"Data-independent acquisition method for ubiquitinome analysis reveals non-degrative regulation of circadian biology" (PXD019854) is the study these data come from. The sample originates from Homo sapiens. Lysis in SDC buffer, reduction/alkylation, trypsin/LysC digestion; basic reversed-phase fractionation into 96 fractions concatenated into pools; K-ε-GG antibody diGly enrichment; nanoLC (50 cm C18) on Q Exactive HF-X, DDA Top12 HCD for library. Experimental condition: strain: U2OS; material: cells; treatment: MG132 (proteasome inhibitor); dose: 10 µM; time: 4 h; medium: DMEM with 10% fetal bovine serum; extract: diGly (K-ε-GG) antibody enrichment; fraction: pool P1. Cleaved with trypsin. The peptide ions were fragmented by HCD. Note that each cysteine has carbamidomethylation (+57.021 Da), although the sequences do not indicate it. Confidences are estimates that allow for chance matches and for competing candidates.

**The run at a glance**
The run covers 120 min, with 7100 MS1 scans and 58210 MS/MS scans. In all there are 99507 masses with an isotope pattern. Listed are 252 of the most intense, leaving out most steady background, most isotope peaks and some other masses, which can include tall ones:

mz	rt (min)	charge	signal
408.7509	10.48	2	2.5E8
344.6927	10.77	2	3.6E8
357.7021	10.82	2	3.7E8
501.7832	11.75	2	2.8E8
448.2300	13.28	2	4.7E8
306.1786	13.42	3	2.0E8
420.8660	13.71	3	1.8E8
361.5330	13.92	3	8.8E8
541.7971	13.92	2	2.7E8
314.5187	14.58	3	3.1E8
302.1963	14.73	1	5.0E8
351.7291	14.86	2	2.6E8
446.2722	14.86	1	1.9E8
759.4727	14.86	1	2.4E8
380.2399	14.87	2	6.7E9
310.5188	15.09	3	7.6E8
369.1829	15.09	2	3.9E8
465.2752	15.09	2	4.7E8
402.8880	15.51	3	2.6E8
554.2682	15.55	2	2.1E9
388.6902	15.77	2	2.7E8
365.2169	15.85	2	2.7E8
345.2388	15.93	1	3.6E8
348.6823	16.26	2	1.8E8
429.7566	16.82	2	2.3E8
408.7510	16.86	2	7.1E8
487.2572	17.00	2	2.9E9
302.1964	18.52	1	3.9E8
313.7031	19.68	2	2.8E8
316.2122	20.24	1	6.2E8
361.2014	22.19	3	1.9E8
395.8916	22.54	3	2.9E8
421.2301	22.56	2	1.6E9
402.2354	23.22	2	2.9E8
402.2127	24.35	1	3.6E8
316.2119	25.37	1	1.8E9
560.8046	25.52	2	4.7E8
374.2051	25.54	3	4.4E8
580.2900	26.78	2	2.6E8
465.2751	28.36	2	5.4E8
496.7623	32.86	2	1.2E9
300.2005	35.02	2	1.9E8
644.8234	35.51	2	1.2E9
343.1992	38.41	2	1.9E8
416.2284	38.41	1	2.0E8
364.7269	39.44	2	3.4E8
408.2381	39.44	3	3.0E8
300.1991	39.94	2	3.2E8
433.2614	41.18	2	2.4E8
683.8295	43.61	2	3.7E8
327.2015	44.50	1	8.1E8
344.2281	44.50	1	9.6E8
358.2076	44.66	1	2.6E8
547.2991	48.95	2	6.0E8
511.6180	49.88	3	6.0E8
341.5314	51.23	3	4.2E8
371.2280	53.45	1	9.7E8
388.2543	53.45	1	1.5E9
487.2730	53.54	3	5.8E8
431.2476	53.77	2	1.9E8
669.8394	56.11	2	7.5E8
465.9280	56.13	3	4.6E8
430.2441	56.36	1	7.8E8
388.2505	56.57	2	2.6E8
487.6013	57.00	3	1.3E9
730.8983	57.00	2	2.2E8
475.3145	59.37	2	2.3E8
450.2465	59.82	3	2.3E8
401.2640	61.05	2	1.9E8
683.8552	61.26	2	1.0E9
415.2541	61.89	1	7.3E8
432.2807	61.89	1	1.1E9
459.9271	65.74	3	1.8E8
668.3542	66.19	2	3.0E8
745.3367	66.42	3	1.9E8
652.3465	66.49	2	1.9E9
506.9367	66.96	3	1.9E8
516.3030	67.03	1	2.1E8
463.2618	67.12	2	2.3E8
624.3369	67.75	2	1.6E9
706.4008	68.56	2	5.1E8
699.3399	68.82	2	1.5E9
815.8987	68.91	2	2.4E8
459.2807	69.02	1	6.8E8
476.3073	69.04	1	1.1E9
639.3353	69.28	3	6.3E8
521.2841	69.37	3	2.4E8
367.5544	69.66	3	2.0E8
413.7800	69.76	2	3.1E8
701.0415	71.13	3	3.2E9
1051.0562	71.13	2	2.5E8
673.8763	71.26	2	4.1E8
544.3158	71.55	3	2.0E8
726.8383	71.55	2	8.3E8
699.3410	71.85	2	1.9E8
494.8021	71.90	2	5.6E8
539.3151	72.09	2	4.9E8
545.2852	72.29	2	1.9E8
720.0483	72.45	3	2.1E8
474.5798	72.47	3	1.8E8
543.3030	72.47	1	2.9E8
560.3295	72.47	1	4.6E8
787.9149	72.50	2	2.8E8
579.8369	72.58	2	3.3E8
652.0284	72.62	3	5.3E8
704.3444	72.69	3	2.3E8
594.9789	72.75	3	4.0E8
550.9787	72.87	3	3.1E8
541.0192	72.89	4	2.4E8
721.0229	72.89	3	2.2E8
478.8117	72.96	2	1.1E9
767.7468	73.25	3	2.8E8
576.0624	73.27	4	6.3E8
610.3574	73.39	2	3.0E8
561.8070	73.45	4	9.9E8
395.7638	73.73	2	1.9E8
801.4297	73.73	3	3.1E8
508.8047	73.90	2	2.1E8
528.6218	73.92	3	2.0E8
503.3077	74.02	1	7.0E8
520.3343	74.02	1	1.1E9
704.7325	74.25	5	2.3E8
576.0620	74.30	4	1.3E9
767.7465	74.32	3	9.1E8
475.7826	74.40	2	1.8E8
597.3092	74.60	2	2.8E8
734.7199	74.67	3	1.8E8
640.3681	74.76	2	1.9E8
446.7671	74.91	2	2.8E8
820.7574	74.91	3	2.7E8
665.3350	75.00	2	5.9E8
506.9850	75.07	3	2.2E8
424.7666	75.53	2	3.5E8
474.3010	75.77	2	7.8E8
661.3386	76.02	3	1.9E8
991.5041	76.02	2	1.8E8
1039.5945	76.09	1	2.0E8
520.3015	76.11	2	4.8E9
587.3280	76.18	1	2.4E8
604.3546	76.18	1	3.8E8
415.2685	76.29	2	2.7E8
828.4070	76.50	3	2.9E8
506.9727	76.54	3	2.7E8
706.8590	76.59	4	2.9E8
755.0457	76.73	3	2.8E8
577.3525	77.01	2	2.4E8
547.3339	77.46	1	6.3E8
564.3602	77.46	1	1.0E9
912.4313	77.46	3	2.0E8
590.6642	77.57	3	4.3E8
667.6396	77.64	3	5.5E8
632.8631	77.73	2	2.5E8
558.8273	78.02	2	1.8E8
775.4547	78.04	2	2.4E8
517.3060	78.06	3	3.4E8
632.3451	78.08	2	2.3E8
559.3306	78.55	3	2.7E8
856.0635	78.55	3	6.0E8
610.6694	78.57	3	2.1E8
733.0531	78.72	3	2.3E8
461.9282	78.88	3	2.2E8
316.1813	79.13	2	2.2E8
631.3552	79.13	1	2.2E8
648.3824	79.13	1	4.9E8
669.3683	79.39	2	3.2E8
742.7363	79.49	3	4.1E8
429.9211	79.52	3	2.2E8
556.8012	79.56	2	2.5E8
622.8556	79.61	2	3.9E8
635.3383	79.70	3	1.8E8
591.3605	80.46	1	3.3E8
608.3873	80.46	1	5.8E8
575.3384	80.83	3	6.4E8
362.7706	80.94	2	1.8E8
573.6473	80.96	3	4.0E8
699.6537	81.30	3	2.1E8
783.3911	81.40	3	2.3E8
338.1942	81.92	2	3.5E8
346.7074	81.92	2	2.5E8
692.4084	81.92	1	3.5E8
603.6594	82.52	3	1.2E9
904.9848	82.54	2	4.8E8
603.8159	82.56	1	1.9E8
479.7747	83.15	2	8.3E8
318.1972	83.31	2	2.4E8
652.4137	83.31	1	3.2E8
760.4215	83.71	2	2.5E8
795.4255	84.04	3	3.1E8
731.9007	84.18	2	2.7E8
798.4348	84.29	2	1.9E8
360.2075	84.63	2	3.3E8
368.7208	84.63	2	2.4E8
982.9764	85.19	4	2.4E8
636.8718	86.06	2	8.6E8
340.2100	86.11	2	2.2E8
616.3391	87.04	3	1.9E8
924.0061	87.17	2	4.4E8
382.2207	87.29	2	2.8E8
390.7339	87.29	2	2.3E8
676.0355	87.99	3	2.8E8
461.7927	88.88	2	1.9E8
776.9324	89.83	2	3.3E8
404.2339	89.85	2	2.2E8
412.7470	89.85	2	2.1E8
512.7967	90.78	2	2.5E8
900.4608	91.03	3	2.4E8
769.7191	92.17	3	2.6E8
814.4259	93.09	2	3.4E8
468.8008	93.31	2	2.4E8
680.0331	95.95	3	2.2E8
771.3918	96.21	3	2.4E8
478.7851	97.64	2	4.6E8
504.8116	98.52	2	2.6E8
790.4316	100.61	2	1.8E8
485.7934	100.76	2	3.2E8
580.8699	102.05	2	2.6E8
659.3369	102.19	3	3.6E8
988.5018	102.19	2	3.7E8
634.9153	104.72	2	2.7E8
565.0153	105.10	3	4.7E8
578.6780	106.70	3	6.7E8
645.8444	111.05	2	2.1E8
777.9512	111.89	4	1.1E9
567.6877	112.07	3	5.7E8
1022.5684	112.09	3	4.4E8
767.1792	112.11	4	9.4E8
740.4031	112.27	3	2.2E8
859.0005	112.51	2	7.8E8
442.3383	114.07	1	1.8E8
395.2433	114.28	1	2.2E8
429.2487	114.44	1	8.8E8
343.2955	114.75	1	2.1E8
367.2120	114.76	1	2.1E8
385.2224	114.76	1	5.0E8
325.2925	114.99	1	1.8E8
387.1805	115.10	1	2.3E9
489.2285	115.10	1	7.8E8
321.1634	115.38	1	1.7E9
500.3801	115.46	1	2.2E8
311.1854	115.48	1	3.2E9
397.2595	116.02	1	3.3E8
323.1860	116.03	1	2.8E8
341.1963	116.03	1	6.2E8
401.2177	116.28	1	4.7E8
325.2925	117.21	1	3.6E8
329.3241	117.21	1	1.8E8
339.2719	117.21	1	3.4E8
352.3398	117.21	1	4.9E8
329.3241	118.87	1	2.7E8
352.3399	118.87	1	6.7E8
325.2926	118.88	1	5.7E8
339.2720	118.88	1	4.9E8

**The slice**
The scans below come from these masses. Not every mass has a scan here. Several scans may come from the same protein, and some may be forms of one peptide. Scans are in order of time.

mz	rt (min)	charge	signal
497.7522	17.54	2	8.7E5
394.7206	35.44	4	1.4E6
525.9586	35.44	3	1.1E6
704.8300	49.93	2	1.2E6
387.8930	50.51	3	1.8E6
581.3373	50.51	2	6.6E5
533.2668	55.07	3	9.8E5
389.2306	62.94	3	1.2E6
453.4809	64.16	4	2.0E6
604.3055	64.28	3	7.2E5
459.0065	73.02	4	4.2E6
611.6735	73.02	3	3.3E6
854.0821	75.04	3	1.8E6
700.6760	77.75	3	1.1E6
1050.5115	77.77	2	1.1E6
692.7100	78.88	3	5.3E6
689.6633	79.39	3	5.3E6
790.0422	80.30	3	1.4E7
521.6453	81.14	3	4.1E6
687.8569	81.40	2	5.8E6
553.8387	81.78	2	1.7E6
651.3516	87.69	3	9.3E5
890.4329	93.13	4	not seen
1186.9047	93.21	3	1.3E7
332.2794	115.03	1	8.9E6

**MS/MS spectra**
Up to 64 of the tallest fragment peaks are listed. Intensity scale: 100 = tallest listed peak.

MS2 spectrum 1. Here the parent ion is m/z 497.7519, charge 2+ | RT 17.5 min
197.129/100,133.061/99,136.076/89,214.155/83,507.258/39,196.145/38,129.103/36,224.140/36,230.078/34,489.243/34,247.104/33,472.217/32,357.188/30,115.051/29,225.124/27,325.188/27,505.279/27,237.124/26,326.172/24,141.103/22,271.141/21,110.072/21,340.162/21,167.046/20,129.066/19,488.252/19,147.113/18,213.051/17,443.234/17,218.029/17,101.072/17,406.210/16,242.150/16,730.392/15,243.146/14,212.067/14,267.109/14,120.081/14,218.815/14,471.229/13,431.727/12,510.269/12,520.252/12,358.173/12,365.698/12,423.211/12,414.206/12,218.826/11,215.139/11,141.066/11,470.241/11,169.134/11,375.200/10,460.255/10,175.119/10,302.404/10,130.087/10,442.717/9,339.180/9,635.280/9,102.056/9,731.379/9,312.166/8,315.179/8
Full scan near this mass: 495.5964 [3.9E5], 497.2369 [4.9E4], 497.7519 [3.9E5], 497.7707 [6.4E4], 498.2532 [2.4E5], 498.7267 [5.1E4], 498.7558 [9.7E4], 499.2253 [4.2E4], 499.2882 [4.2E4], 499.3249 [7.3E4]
Identified fragments: y1 (133.06), y2 (247.10), y3 (489.24), b2 (242.15), b6(2+) (431.73), y1-H2O (115.05), y2-NH3 (230.08), y3-H2O (471.23), y3-NH3 (472.22), y4-NH3 (635.28), b2-H2O (224.14), b2-NH3 (225.12), b3-H2O (325.19), b3-NH3 (326.17), b4-H2O (488.25), b5-H2O (730.39), b5-NH3 (731.38), b5-H2O(2+) (365.70), b6-NH3(2+) (423.21), a1 (101.07), a2 (214.16), internal LT-H2O (197.13), internal LT (215.14), internal K[+114.0429]N (357.19), internal YK[+114.0429] (406.21), internal TYK[+114.0429] (507.26), internal YK[+114.0429]N (520.25), imm Y (136.08)
Possible sequences:
1. QLTYK[+114.0429]NN | 99%

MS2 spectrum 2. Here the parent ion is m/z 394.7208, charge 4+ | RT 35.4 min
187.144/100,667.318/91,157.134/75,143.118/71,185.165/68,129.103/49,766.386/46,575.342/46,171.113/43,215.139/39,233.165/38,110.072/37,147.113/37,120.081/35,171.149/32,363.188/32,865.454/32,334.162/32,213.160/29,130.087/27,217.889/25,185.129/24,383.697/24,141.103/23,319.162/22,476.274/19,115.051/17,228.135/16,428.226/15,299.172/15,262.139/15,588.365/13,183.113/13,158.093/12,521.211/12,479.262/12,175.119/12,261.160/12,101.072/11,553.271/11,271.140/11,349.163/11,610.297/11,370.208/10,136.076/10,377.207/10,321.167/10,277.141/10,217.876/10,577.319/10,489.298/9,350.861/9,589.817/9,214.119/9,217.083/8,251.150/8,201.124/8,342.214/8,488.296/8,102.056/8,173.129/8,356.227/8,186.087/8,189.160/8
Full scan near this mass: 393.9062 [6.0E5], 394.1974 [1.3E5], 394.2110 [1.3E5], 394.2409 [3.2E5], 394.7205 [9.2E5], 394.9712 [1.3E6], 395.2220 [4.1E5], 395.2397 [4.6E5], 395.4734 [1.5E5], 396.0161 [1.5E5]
Identified fragments: y1 (147.11), y2 (262.14), y3 (319.16), y5 (553.27), y5(2+) (277.14), y6 (610.30), y7 (667.32), y7(2+) (334.16), y8 (766.39), y8(2+) (383.70), y9 (865.45), y11(2+) (589.82), b2 (171.11), y1-H2O (129.10), y1-NH3 (130.09), a2 (143.12), internal VGG (214.12), internal ALN (299.17), internal GGPH (349.16), internal ALNA (370.21), internal NAK[+114.0429] (428.23), imm H (110.07)
Possible sequences:
1. VALNAK[+114.0429]VVGGPHGDK | 99%

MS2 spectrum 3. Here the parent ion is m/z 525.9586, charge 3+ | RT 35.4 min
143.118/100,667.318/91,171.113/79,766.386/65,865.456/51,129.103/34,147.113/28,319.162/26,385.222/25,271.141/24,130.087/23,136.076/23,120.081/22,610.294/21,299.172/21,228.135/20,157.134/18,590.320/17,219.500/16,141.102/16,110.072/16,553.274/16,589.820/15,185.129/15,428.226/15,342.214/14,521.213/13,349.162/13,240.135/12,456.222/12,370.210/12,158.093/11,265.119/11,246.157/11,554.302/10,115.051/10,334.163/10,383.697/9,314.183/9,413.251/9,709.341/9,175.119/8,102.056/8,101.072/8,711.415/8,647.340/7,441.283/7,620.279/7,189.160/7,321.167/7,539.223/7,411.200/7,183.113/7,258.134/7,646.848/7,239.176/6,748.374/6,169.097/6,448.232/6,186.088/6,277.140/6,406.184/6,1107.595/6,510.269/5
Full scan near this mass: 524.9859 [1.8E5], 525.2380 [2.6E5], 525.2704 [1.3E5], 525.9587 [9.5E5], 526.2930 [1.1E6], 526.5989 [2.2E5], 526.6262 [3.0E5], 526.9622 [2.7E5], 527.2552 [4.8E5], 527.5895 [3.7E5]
The same neutral mass as scan 2, in a different charge state and at about the same time. The peaks in common include scan 2's y5(2+), y6, y7, y7(2+), y8, y8(2+), y9 and y11(2+).
Identified fragments: y1 (147.11), y3 (319.16), y4 (456.22), y5 (553.27), y5(2+) (277.14), y6 (610.29), y7 (667.32), y7(2+) (334.16), y8 (766.39), y8(2+) (383.70), y9 (865.46), y10 (1107.60), y10(2+) (554.30), y11(2+) (589.82), b2 (171.11), b6 (711.42), y1-H2O (129.10), y1-NH3 (130.09), y8-H2O (748.37), a2 (143.12), internal GG (115.05), internal AL-CO (157.13), internal NA-CO (158.09), internal AL (185.13), internal NA (186.09), internal LN (228.14), internal ALN (299.17), internal AK[+114.0429] (314.18), internal K[+114.0429]V (342.21), internal GGPH (349.16), internal ALNA (370.21), internal AK[+114.0429]V (413.25), internal NAK[+114.0429] (428.23), internal K[+114.0429]VV (441.28), imm H (110.07), y11(2+) M+1 (590.32)
Possible sequences:
1. VALNAK[+114.0429]VVGGPHGDK | 99%

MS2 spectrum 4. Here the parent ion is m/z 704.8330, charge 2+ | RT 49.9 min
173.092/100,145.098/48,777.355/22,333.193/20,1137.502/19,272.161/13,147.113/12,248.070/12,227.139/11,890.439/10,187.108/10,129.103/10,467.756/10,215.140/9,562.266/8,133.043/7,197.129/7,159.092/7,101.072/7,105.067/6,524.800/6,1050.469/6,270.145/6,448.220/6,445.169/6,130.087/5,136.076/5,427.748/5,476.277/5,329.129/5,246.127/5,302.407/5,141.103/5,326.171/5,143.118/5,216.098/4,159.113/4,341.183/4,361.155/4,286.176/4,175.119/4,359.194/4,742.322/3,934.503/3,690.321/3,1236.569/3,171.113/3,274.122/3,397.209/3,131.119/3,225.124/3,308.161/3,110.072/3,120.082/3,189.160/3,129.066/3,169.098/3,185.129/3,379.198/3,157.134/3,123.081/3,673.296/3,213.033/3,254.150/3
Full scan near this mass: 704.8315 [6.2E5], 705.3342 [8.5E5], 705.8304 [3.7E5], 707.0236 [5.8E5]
Identified fragments: y1 (147.11), y2 (333.19), y3 (448.22), y4 (562.27), y5 (690.32), y6 (777.36), y7 (890.44), y8 (1050.47), y9 (1137.50), y10 (1236.57), b2 (173.09), b3 (272.16), b4 (359.19), y1-H2O (129.10), y1-NH3 (130.09), y5-NH3 (673.30), b3-H2O (254.15), b4-H2O (341.18), a2 (145.10), internal AV-CO (143.12), internal VS-CO (159.11), internal VS-H2O (169.10), internal AV (171.11), internal VS (187.11), internal SQ (216.10), internal CL-CO (246.13), internal SC (248.07), internal CL (274.12), internal SCL (361.16), internal SQND (445.17), imm Q (101.07), imm C(cam) (133.04), imm W (159.09)
Possible sequences:
1. TAVSCLSQNDWK | 99%

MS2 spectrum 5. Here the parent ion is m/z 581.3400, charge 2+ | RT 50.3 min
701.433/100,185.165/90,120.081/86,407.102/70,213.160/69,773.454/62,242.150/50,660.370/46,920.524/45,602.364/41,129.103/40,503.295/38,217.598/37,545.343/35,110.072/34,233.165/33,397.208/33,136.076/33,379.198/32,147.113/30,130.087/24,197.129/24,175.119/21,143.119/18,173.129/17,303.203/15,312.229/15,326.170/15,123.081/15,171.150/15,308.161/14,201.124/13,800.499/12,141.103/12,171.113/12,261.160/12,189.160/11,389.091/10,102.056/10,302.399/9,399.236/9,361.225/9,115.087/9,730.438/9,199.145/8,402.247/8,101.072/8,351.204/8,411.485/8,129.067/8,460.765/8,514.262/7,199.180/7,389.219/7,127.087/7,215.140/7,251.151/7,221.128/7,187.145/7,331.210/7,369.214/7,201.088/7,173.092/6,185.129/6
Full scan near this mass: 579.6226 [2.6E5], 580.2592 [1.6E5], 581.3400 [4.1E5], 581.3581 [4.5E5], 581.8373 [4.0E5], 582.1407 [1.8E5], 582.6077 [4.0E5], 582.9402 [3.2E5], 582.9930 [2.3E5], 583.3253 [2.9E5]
Identified fragments: y1 (147.11), y3 (303.20), y4 (545.34), y5 (660.37), y6 (773.45), y7 (920.52), y7(2+) (460.77), b2 (129.07), b3 (242.15), b4 (389.22), y1-H2O (129.10), y1-NH3 (130.09), a2 (101.07), a4 (361.23), internal K[+114.0429]GV (399.24), internal DK[+114.0429]GV (514.26), imm F (120.08)
Possible sequences:
1. AGLFIDK[+114.0429]GVK | 90%

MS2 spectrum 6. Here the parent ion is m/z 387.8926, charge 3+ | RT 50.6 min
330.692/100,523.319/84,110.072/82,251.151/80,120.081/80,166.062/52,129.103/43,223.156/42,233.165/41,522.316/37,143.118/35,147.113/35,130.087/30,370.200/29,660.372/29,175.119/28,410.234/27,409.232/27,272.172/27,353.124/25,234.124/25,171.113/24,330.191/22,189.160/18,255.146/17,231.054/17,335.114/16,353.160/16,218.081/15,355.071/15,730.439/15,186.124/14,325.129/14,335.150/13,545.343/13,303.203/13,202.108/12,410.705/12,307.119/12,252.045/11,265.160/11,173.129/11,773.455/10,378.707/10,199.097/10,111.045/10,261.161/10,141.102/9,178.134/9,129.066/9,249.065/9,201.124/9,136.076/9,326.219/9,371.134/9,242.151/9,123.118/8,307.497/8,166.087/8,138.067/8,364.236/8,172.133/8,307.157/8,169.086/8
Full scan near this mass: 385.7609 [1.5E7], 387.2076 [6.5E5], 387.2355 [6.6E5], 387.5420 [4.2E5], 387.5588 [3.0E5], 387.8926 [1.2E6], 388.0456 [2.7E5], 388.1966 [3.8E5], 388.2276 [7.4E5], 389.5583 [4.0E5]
Same neutral mass as scan 5, in a different charge state and at about the same time. Recurring here: scan 5's b2, b3, y1, y3, y4, y5 and y6.
Identified fragments: y1 (147.11), y3 (303.20), y4 (545.34), y5 (660.37), y5(2+) (330.69), y6 (773.46), b2 (129.07), b3 (242.15), y1-H2O (129.10), y1-NH3 (130.09), imm F (120.08)
Possible sequences:
1. AGLFIDK[+114.0429]GVK | 99%

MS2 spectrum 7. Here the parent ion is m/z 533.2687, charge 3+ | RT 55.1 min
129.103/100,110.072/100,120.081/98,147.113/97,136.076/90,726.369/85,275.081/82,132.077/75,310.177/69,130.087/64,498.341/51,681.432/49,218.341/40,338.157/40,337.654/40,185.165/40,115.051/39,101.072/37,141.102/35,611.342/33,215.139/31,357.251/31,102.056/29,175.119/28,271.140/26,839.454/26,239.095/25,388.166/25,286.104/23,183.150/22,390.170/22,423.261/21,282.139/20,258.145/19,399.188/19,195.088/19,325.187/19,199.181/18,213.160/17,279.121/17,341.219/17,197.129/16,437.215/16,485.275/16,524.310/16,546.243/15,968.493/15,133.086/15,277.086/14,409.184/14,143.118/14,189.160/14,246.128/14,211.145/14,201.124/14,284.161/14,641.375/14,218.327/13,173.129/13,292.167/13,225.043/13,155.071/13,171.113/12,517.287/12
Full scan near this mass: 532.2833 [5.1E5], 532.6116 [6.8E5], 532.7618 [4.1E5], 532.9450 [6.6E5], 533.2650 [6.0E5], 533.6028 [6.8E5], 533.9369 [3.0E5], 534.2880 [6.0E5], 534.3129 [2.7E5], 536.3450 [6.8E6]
Identified fragments: y1 (147.11), y2 (310.18), y3 (423.26), y4 (524.31), y5 (611.34), y6 (726.37), y7 (839.45), y8 (968.49), b2 (275.08), b3 (388.17), y1-H2O (129.10), y1-NH3 (130.09), y2-H2O (292.17), internal LK[+114.0429]E (485.28), imm E (102.06), imm Y (136.08)
Possible sequences:
1. NCLK[+114.0429]EIDSTLYK | 99%

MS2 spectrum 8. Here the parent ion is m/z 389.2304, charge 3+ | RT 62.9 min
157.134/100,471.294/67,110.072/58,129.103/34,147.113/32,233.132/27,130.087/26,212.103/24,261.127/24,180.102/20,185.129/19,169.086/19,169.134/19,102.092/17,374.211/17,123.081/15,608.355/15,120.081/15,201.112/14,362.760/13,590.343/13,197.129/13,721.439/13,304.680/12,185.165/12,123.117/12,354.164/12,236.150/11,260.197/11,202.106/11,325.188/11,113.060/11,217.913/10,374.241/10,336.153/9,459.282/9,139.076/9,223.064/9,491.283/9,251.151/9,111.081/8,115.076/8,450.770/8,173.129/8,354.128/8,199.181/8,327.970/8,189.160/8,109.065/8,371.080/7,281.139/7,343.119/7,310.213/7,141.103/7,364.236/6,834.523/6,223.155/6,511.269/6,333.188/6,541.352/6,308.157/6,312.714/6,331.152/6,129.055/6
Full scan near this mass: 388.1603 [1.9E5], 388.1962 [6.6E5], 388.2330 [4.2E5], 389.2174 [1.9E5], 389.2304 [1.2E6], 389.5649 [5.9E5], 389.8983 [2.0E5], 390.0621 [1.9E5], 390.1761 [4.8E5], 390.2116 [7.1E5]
Identified fragments: y1 (147.11), y2 (260.20), y3 (374.24), y4 (471.29), y4(2+) (236.15), y5 (608.36), y5(2+) (304.68), y6 (721.44), y7 (834.52), y8(2+) (491.28), b2 (185.13), y1-H2O (129.10), y1-NH3 (130.09), y8-CH4SO(2+) (459.28), a2 (157.13), internal PN (212.10), internal LH-CO (223.16), internal LM[+15.9949]-CO (233.13), internal LH (251.15), internal LM[+15.9949] (261.13), internal PNI (325.19), internal LLH (364.24), internal LM[+15.9949]L (374.21), internal M[+15.9949]LLH (511.27), imm H (110.07)
Possible sequences:
1. ALM[+15.9949]LLHPNIK | 99%

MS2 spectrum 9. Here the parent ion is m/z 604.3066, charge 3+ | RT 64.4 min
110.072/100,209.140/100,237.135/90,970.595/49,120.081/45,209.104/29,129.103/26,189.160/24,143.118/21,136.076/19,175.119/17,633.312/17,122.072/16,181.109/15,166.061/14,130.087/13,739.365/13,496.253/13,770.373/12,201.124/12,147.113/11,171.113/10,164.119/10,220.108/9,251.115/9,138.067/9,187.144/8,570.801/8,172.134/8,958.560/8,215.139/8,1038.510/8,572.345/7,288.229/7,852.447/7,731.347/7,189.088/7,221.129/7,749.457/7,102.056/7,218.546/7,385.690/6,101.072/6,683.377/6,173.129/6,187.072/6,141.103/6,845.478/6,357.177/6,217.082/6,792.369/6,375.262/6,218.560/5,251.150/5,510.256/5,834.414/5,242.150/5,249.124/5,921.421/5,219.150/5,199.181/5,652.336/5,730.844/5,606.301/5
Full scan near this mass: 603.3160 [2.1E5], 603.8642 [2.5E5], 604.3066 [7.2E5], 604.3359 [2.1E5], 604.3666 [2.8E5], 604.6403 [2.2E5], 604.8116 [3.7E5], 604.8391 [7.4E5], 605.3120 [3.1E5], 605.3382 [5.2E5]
Identified fragments: y1 (175.12), y4 (496.25), y5 (633.31), y6 (770.37), y6(2+) (385.69), y10(2+) (570.80), b2 (209.10), b4-H2O(2+) (220.11), a2 (181.11), imm H (110.07), imm F (120.08)
Possible sequences:
1. HATFVDGLSIHHSFSR | 90%
Likely also present: GLGEISAASEFK (2+), giving y1 (147.11), b2 (171.11), b4 (357.18), y4 (510.26), y6 (652.34), y7 (739.37), y8 (852.45), y10 (1038.51)

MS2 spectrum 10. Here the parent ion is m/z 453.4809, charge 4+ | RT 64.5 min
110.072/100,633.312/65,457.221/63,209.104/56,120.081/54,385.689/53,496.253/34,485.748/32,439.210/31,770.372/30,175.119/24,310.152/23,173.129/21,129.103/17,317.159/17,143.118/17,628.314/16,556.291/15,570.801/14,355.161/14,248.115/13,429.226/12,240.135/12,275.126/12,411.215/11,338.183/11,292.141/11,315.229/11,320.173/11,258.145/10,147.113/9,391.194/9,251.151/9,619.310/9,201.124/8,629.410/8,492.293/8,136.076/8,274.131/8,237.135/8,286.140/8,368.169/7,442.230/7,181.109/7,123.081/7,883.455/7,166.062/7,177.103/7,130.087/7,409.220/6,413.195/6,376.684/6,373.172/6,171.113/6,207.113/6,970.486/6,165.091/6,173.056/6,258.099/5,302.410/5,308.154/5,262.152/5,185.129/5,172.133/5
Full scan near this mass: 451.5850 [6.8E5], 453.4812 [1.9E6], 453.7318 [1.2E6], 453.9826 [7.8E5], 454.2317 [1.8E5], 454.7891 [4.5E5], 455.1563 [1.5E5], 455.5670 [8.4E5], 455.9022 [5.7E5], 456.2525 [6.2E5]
The same neutral mass as scan 9, at another charge and at about the same time. The peaks in common include scan 9's b2, y1, y4, y5, y6, y6(2+) and y10(2+).
Identified fragments: y1 (175.12), y2 (262.15), y3 (409.22), y4 (496.25), y5 (633.31), y5(2+) (317.16), y6 (770.37), y6(2+) (385.69), y7 (883.46), y7(2+) (442.23), y8 (970.49), y8(2+) (485.75), y10(2+) (570.80), y11(2+) (628.31), b2 (209.10), b3 (310.15), b4 (457.22), b5 (556.29), y5-H2O(2+) (308.15), y6-H2O(2+) (376.68), y11-H2O(2+) (619.31), b3-H2O (292.14), b4-H2O (439.21), a2 (181.11), a4 (429.23), internal GL-CO (143.12), internal GL (171.11), internal DG (173.06), internal LS-CO (173.13), internal LS (201.12), internal GLS-H2O (240.14), internal IH (251.15), internal GLS (258.15), internal HH (275.13), internal DGL (286.14), internal SIH-H2O (320.17), internal SIH (338.18), internal DGLS (373.17), imm H (110.07), imm F (120.08)
Possible sequences:
1. HATFVDGLSIHHSFSR | 99%

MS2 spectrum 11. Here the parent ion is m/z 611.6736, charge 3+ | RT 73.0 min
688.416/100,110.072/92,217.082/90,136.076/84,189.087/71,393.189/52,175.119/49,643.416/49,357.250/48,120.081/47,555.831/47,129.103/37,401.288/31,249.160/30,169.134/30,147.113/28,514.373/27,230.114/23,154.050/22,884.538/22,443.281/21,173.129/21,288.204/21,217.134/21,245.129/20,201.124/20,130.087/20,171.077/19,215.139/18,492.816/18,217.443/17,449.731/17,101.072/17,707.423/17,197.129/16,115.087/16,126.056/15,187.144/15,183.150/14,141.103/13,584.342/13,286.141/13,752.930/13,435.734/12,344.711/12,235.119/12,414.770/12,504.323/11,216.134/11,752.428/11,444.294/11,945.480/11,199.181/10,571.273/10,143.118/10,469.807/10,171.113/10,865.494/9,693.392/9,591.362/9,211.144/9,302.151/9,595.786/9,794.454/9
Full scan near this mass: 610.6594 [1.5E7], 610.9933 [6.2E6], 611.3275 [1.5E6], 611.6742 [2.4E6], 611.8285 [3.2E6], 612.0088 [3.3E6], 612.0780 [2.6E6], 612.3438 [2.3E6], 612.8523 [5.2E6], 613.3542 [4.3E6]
Identified fragments: y1 (147.11), y3 (357.25), y4 (504.32), y13(2+) (752.43), b2 (217.08), y1-H2O (129.10), y1-NH3 (130.09), y12-NH3(2+) (693.39), a2 (189.09), imm Q (101.07), imm H (110.07), imm F (120.08), y13(2+) M+1 (752.93)
Possible sequences:
1. SELTQVQGHLVHFPLK | 90%

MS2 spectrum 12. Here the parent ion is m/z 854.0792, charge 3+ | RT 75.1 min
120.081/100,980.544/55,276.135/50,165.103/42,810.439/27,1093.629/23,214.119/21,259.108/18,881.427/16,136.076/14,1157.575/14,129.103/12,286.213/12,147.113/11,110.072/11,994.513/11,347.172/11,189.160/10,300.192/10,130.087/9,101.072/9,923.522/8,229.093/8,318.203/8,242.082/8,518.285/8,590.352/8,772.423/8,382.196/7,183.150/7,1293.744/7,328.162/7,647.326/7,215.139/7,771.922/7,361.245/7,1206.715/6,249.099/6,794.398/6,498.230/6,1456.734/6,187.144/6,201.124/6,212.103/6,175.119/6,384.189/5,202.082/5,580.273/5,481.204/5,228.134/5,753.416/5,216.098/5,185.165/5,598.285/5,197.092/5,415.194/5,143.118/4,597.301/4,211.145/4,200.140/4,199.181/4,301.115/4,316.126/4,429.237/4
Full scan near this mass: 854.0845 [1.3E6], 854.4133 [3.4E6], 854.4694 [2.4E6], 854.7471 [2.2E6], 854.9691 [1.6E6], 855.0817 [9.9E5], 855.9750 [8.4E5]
Identified fragments: -
Possible sequences: none found

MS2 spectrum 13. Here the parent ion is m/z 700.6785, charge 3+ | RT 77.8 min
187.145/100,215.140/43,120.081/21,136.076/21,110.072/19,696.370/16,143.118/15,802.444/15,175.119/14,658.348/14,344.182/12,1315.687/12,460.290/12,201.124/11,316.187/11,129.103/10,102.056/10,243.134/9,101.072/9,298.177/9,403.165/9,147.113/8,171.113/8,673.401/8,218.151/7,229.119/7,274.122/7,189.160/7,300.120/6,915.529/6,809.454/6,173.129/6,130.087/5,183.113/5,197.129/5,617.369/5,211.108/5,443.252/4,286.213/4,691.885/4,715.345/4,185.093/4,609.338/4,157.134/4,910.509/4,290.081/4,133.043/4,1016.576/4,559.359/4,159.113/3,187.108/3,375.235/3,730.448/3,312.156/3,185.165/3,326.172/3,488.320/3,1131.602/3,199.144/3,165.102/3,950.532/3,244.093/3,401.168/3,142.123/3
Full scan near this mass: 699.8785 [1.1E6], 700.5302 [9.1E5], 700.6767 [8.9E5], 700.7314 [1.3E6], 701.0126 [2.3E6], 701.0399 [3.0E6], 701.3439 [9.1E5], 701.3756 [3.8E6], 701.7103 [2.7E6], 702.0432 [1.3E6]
Identified fragments: y1 (175.12), y3 (375.24), y5 (609.34), y6 (696.37), y7 (809.45), y8 (910.51), b2 (274.12), b3 (403.17), b6 (715.35), imm Q (101.07), imm E (102.06), imm F (120.08), imm C(cam) (133.04)
Possible sequences:
1. ICEIQAVDCTTISSFTVR | 99%

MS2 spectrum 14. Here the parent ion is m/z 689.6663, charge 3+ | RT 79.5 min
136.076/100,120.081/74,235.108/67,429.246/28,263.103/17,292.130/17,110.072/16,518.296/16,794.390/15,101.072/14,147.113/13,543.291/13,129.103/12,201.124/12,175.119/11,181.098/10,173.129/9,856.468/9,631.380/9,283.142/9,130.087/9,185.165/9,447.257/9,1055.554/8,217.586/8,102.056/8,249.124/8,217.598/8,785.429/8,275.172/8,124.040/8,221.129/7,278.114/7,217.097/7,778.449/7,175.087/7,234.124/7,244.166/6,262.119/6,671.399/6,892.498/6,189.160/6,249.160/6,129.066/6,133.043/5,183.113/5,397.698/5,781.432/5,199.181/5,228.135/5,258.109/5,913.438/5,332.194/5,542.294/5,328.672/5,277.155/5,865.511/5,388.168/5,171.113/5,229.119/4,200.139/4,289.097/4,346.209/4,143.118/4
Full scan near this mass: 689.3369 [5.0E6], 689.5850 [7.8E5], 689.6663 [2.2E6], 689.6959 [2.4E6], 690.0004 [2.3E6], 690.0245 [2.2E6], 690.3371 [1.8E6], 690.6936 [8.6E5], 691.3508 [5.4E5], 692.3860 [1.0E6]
Identified fragments: y1 (147.11), y2 (275.17), y3 (332.19), y4 (429.25), y5 (543.29), y6 (785.43), y7 (856.47), b2 (263.10), y1-H2O (129.10), y1-NH3 (130.09), a2 (235.11), internal FT-CO (221.13), internal FN-CO (234.12), internal FT (249.12), internal FN (262.12), internal PGQ (283.14), internal YQ (292.13), imm Q (101.07), imm F (120.08), imm Y (136.08)
Possible sequences:
1. DFYQFTFNFAK[+114.0429]NPGQK via the M+1 peak | 98%

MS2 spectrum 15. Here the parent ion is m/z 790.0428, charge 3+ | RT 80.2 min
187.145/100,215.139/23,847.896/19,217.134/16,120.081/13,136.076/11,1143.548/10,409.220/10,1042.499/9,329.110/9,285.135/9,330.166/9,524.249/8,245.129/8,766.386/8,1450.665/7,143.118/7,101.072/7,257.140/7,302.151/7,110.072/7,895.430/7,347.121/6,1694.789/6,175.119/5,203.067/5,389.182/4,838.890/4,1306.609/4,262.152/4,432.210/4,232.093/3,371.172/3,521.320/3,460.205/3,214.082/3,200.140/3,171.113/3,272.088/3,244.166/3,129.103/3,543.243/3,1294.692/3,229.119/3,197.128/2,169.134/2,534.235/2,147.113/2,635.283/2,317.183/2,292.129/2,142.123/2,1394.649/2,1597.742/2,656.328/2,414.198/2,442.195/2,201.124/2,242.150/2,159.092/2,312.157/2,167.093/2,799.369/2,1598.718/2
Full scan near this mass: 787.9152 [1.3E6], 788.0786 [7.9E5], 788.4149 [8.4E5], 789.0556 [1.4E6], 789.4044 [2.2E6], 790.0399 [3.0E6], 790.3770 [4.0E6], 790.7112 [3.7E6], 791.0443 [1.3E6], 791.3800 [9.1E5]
Identified fragments: y1 (175.12), y2 (262.15), y3 (409.22), y4 (524.25), y5 (766.39), y6 (895.43), y7 (1042.50), y8 (1143.55), y9 (1306.61), y11 (1450.67), y12 (1597.74), y12(2+) (799.37), y13 (1694.79), y13(2+) (847.90), b2 (215.14), b3 (330.17), y13-H2O(2+) (838.89), b2-H2O (197.13), b3-H2O (312.16), b6-H2O (543.24), b7-H2O (656.33), a2 (187.15), internal GL-CO (143.12), internal GL (171.11), internal LN[+0.9840]-CO (201.12), internal N[+0.9840]S (203.07), internal SSG-H2O (214.08), internal PF-CO (217.13), internal LN[+0.9840] (229.12), internal SSG (232.09), internal PF (245.13), internal FGS (292.13), internal PFG (302.15), internal N[+0.9840]SSG (347.12), internal PFGS (389.18), imm F (120.08), imm Y (136.08)
Possible sequences:
1. TLN[+0.9840]SSGLPFGSYTFEK[+114.0429]DFSR | 90%

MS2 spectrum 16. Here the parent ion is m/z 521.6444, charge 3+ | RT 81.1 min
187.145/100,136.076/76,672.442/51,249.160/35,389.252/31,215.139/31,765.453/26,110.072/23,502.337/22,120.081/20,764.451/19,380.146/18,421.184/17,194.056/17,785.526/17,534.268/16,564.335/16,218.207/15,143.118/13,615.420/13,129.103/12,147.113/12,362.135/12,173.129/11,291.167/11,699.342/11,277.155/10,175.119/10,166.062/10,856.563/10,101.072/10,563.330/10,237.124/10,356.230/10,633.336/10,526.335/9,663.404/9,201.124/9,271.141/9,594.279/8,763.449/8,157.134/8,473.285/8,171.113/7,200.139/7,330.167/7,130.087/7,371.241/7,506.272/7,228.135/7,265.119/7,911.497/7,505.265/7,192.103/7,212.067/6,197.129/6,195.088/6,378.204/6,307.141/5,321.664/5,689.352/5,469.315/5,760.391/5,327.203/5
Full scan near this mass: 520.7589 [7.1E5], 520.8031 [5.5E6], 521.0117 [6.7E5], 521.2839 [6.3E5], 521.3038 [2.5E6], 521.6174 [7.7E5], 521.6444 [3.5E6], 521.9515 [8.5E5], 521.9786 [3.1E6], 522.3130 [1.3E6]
Identified fragments: y1 (147.11), y2 (389.25), y3 (502.34), y4 (615.42), y5 (672.44), y6 (785.53), y7 (856.56), b2 (215.14), b3 (378.20), b5 (594.28), y1-H2O (129.10), y1-NH3 (130.09), y2-H2O (371.24), b2-H2O (197.13), b6-H2O (689.35), b7-H2O (760.39), a2 (187.15), internal IG-CO (143.12), internal IG (171.11), internal YT-CO (237.12), internal LY-CO (249.16), internal YT (265.12), internal LY (277.16), internal TDI (330.17), internal LK[+114.0429] (356.23), internal YTD-H2O (362.14), internal YTD (380.15), internal LLK[+114.0429] (469.32), internal GLLK[+114.0429] (526.34), imm Y (136.08)
Possible sequences:
1. TLYTDIAIGLLK[+114.0429]K | 99%

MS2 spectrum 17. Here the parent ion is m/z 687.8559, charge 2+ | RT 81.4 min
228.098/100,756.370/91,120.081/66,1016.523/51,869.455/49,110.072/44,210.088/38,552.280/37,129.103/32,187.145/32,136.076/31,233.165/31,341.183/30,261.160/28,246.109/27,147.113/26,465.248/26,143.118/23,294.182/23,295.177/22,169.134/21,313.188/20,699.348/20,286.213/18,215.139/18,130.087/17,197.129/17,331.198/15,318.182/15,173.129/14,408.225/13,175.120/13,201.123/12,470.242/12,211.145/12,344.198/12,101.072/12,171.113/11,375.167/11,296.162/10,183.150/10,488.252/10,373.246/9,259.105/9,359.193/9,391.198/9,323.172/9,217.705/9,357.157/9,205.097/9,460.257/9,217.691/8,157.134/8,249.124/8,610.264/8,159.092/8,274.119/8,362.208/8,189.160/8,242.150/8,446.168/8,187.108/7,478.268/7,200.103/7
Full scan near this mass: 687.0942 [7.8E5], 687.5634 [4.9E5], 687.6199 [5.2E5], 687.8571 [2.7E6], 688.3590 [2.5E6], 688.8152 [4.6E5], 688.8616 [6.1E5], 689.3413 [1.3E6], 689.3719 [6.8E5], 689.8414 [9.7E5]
Identified fragments: y1 (147.11), y2 (294.18), y3 (408.23), y4 (465.25), y5 (552.28), y6 (699.35), y7 (756.37), y8 (869.46), y9 (1016.52), b3 (246.11), b4 (359.19), y1-H2O (129.10), y1-NH3 (130.09), y3-NH3 (391.20), b3-H2O (228.10), b4-H2O (341.18), b5-H2O (488.25), a4 (331.20), internal LG-CO (143.12), internal LG (171.11), internal TI-CO (187.15), internal TI-H2O (197.13), internal GF (205.10), internal TI (215.14), internal IF-CO (233.17), internal SGN (259.11), internal IF (261.16), internal FLG (318.18), internal TIF-H2O (344.20), internal TIF (362.21), imm F (120.08)
Possible sequences:
1. GSTIFLGFSGNFK | 99%

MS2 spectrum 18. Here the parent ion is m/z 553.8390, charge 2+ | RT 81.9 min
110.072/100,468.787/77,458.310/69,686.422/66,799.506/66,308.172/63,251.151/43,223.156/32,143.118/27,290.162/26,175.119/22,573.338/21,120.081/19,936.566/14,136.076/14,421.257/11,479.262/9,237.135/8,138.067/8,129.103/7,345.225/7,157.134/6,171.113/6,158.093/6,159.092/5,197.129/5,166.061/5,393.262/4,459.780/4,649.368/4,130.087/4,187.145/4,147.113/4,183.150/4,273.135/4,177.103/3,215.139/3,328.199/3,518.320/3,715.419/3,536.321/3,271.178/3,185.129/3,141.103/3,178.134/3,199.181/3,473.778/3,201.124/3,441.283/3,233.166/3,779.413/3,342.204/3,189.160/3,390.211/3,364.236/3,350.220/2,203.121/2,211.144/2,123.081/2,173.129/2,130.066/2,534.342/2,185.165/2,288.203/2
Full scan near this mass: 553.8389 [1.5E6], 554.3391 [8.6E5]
Identified fragments: y1 (147.11), y4 (573.34), y5 (686.42), b2 (251.15), b3 (350.22), b4 (421.26), b5 (534.34), y1-H2O (129.10), y1-NH3 (130.09), a2 (223.16), a4 (393.26), imm H (110.07)
Possible sequences:
1. HLVALSPK[+114.0429]K | 55%

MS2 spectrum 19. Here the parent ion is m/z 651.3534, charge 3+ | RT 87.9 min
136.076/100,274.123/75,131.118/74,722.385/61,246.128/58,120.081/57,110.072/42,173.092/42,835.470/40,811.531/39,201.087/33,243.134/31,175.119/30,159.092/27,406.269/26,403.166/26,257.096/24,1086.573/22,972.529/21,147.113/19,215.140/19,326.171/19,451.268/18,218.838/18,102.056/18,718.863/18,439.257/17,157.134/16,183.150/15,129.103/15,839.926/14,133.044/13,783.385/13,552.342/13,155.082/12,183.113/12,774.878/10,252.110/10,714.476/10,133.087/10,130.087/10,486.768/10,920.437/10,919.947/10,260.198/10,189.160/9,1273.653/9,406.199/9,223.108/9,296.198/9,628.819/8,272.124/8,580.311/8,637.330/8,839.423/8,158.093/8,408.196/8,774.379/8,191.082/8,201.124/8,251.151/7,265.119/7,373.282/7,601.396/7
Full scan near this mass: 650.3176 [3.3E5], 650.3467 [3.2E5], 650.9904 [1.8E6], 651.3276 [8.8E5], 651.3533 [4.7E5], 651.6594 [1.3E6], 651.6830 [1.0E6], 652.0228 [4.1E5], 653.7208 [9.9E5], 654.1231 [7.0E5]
Identified fragments: y1 (147.11), y2 (260.20), y3 (373.28), y5 (601.40), y6 (714.48), y7 (811.53), y7(2+) (406.27), b2 (201.09), b3 (272.12), y1-H2O (129.10), y1-NH3 (130.09), a2 (173.09), internal PLD (326.17), internal PLDL (439.26), internal PLDLL (552.34), imm E (102.06), imm F (120.08), imm Y (136.08)
Possible sequences:
1. AEAEK[+114.0429]TFSYPLDLLLK | 99%
Likely also present: ICLEYWNHLAAELYR (3+), giving y1 (175.12), b2 (274.12), y3 (451.27), y4 (580.31), y6 (722.39), y7 (835.47), y8 (972.53), y9 (1086.57)

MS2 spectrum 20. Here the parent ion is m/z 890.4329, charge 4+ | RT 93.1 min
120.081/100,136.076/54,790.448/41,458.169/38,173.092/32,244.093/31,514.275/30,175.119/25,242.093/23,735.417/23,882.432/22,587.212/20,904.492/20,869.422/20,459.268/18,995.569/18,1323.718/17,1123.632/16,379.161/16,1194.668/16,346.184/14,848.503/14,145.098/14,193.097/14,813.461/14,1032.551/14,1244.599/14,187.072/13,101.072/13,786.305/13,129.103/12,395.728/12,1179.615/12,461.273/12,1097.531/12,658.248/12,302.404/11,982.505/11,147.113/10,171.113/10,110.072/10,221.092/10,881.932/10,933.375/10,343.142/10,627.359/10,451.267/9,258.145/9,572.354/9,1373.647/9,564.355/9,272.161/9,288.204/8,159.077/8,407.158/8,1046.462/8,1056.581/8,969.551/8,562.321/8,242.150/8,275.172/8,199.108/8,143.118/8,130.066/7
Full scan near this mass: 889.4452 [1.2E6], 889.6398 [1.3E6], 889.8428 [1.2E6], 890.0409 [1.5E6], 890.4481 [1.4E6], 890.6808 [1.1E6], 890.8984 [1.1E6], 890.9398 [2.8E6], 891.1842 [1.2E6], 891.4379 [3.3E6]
Identified fragments: y1 (175.12), y2 (288.20), y3 (451.27), y4 (564.36), y6 (790.45), y6(2+) (395.73), y7 (904.49), y8 (1032.55), y9 (1179.62), b2 (173.09), b3 (272.16), a2 (145.10), internal AVS (258.15), imm Q (101.07), imm F (120.08), imm Y (136.08)
Possible sequences:
1. TAVSCLSQNDWK[+114.0429]LDVATDNFFQNPELYIR | 90%

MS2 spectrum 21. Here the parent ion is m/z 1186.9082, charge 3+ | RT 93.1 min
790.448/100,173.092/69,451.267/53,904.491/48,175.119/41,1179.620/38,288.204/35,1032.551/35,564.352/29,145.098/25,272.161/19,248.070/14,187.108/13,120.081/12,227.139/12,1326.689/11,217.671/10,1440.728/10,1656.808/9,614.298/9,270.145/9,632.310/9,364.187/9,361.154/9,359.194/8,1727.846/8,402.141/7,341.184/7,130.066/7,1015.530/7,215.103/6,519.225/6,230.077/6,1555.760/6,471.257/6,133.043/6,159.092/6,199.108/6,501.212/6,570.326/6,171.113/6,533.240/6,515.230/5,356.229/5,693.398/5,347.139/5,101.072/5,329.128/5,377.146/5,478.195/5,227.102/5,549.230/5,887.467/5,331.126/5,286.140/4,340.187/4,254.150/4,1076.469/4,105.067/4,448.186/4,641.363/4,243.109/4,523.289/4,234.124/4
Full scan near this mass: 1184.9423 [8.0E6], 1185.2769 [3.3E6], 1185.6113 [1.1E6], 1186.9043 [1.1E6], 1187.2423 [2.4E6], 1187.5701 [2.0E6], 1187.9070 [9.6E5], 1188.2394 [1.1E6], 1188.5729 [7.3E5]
The same neutral mass as scan 20, in a different charge state and at about the same time. Recurring here: scan 20's y1, y2, y3, y4, y6, y7, y8 and y9.
Identified fragments: y1 (175.12), y2 (288.20), y3 (451.27), y4 (564.35), y5 (693.40), y6 (790.45), y7 (904.49), y8 (1032.55), y9 (1179.62), y10 (1326.69), y11 (1440.73), y12 (1555.76), y13 (1656.81), y14 (1727.85), b2 (173.09), b3 (272.16), b4 (359.19), b5 (519.23), b6 (632.31), b10 (1076.47), y7-NH3 (887.47), y8-NH3 (1015.53), b3-H2O (254.15), b4-H2O (341.18), b5-H2O (501.21), b6-H2O (614.30), a2 (145.10), internal AV (171.11), internal VS (187.11), internal PE-CO (199.11), internal DV (215.10), internal PE (227.10), internal ND (230.08), internal QN (243.11), internal SC (248.07), internal DVA (286.14), internal VSC-H2O (329.13), internal TDN (331.13), internal PEL (340.19), internal VSC (347.14), internal K[+114.0429]L (356.23), internal SCL (361.15), internal DNF (377.15), internal SCLS (448.19), internal K[+114.0429]LD (471.26), internal TDNF (478.20), internal K[+114.0429]LDV (570.33), imm Q (101.07), imm F (120.08), imm C(cam) (133.04), imm W (159.09)
Possible sequences:
1. TAVSCLSQNDWK[+114.0429]LDVATDNFFQNPELYIR | 99%

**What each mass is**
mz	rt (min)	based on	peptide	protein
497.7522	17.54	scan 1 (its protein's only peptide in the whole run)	QLTYK[+114.0429]NN	PIGF (rests on one peptide)
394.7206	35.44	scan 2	VALNAK[+114.0429]VVGGPHGDK	KCTD3
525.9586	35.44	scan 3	VALNAK[+114.0429]VVGGPHGDK	KCTD3
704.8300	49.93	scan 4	TAVSCLSQNDWK	DCUN1D1
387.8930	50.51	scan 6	AGLFIDK[+114.0429]GVK	CEMIP2
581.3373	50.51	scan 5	AGLFIDK[+114.0429]GVK	CEMIP2
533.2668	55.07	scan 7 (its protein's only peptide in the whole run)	NCLK[+114.0429]EIDSTLYK	BIRC2 (rests on one peptide)
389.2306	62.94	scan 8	ALM[+15.9949]LLHPNIK	PLD2
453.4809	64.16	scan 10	HATFVDGLSIHHSFSR	CEMIP2
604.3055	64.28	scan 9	HATFVDGLSIHHSFSR	CEMIP2
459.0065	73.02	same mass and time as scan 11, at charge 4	SELTQVQGHLVHFPLK	PLD2
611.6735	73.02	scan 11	SELTQVQGHLVHFPLK	PLD2
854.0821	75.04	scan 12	no label	-
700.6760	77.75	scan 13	ICEIQAVDCTTISSFTVR	KCTD3
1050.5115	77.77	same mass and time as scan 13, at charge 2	ICEIQAVDCTTISSFTVR	KCTD3
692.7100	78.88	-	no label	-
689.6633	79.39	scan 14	DFYQFTFNFAK[+114.0429]NPGQK via the M+1 peak	DCUN1D1
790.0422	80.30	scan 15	TLN[+0.9840]SSGLPFGSYTFEK[+114.0429]DFSR	CEMIP2
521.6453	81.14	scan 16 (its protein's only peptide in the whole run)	TLYTDIAIGLLK[+114.0429]K	DHX35 (rests on one peptide)
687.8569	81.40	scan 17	GSTIFLGFSGNFK	CEMIP2
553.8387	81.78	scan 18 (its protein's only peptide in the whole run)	HLVALSPK[+114.0429]K (uncertain)	SERPINA6, if the peptide is right (rests on one peptide)
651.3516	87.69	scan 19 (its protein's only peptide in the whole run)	AEAEK[+114.0429]TFSYPLDLLLK	TRAPPC4 (rests on one peptide)
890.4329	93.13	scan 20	TAVSCLSQNDWK[+114.0429]LDVATDNFFQNPELYIR	DCUN1D1
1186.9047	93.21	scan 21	TAVSCLSQNDWK[+114.0429]LDVATDNFFQNPELYIR	DCUN1D1
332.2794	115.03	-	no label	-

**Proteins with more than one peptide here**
- Scans 2, 3 and 13: 2 peptides of BTB/POZ domain-containing protein KCTD3 (KCTD3, Q9Y597). These scans cover residues 232-246 and 522-539 of its 815 residues.
- Scans 4, 14, 20 and 21: 3 peptides of DCN1-like protein 1 (DCUN1D1, Q96GG9). These scans cover residues 25-53 and 156-171 of its 259 residues.
- Scans 5, 6, 9, 10, 15 and 17: 4 peptides of Cell surface hyaluronidase CEMIP2 (CEMIP2, Q9UHN6). These scans cover residues 246-265, 565-580, 727-736 and 1319-1331 of its 1383 residues.
- Scans 8 and 11: 2 peptides of Phospholipase D2 (PLD2, O14939). These scans cover residues 419-428 and 894-909 of its 933 residues.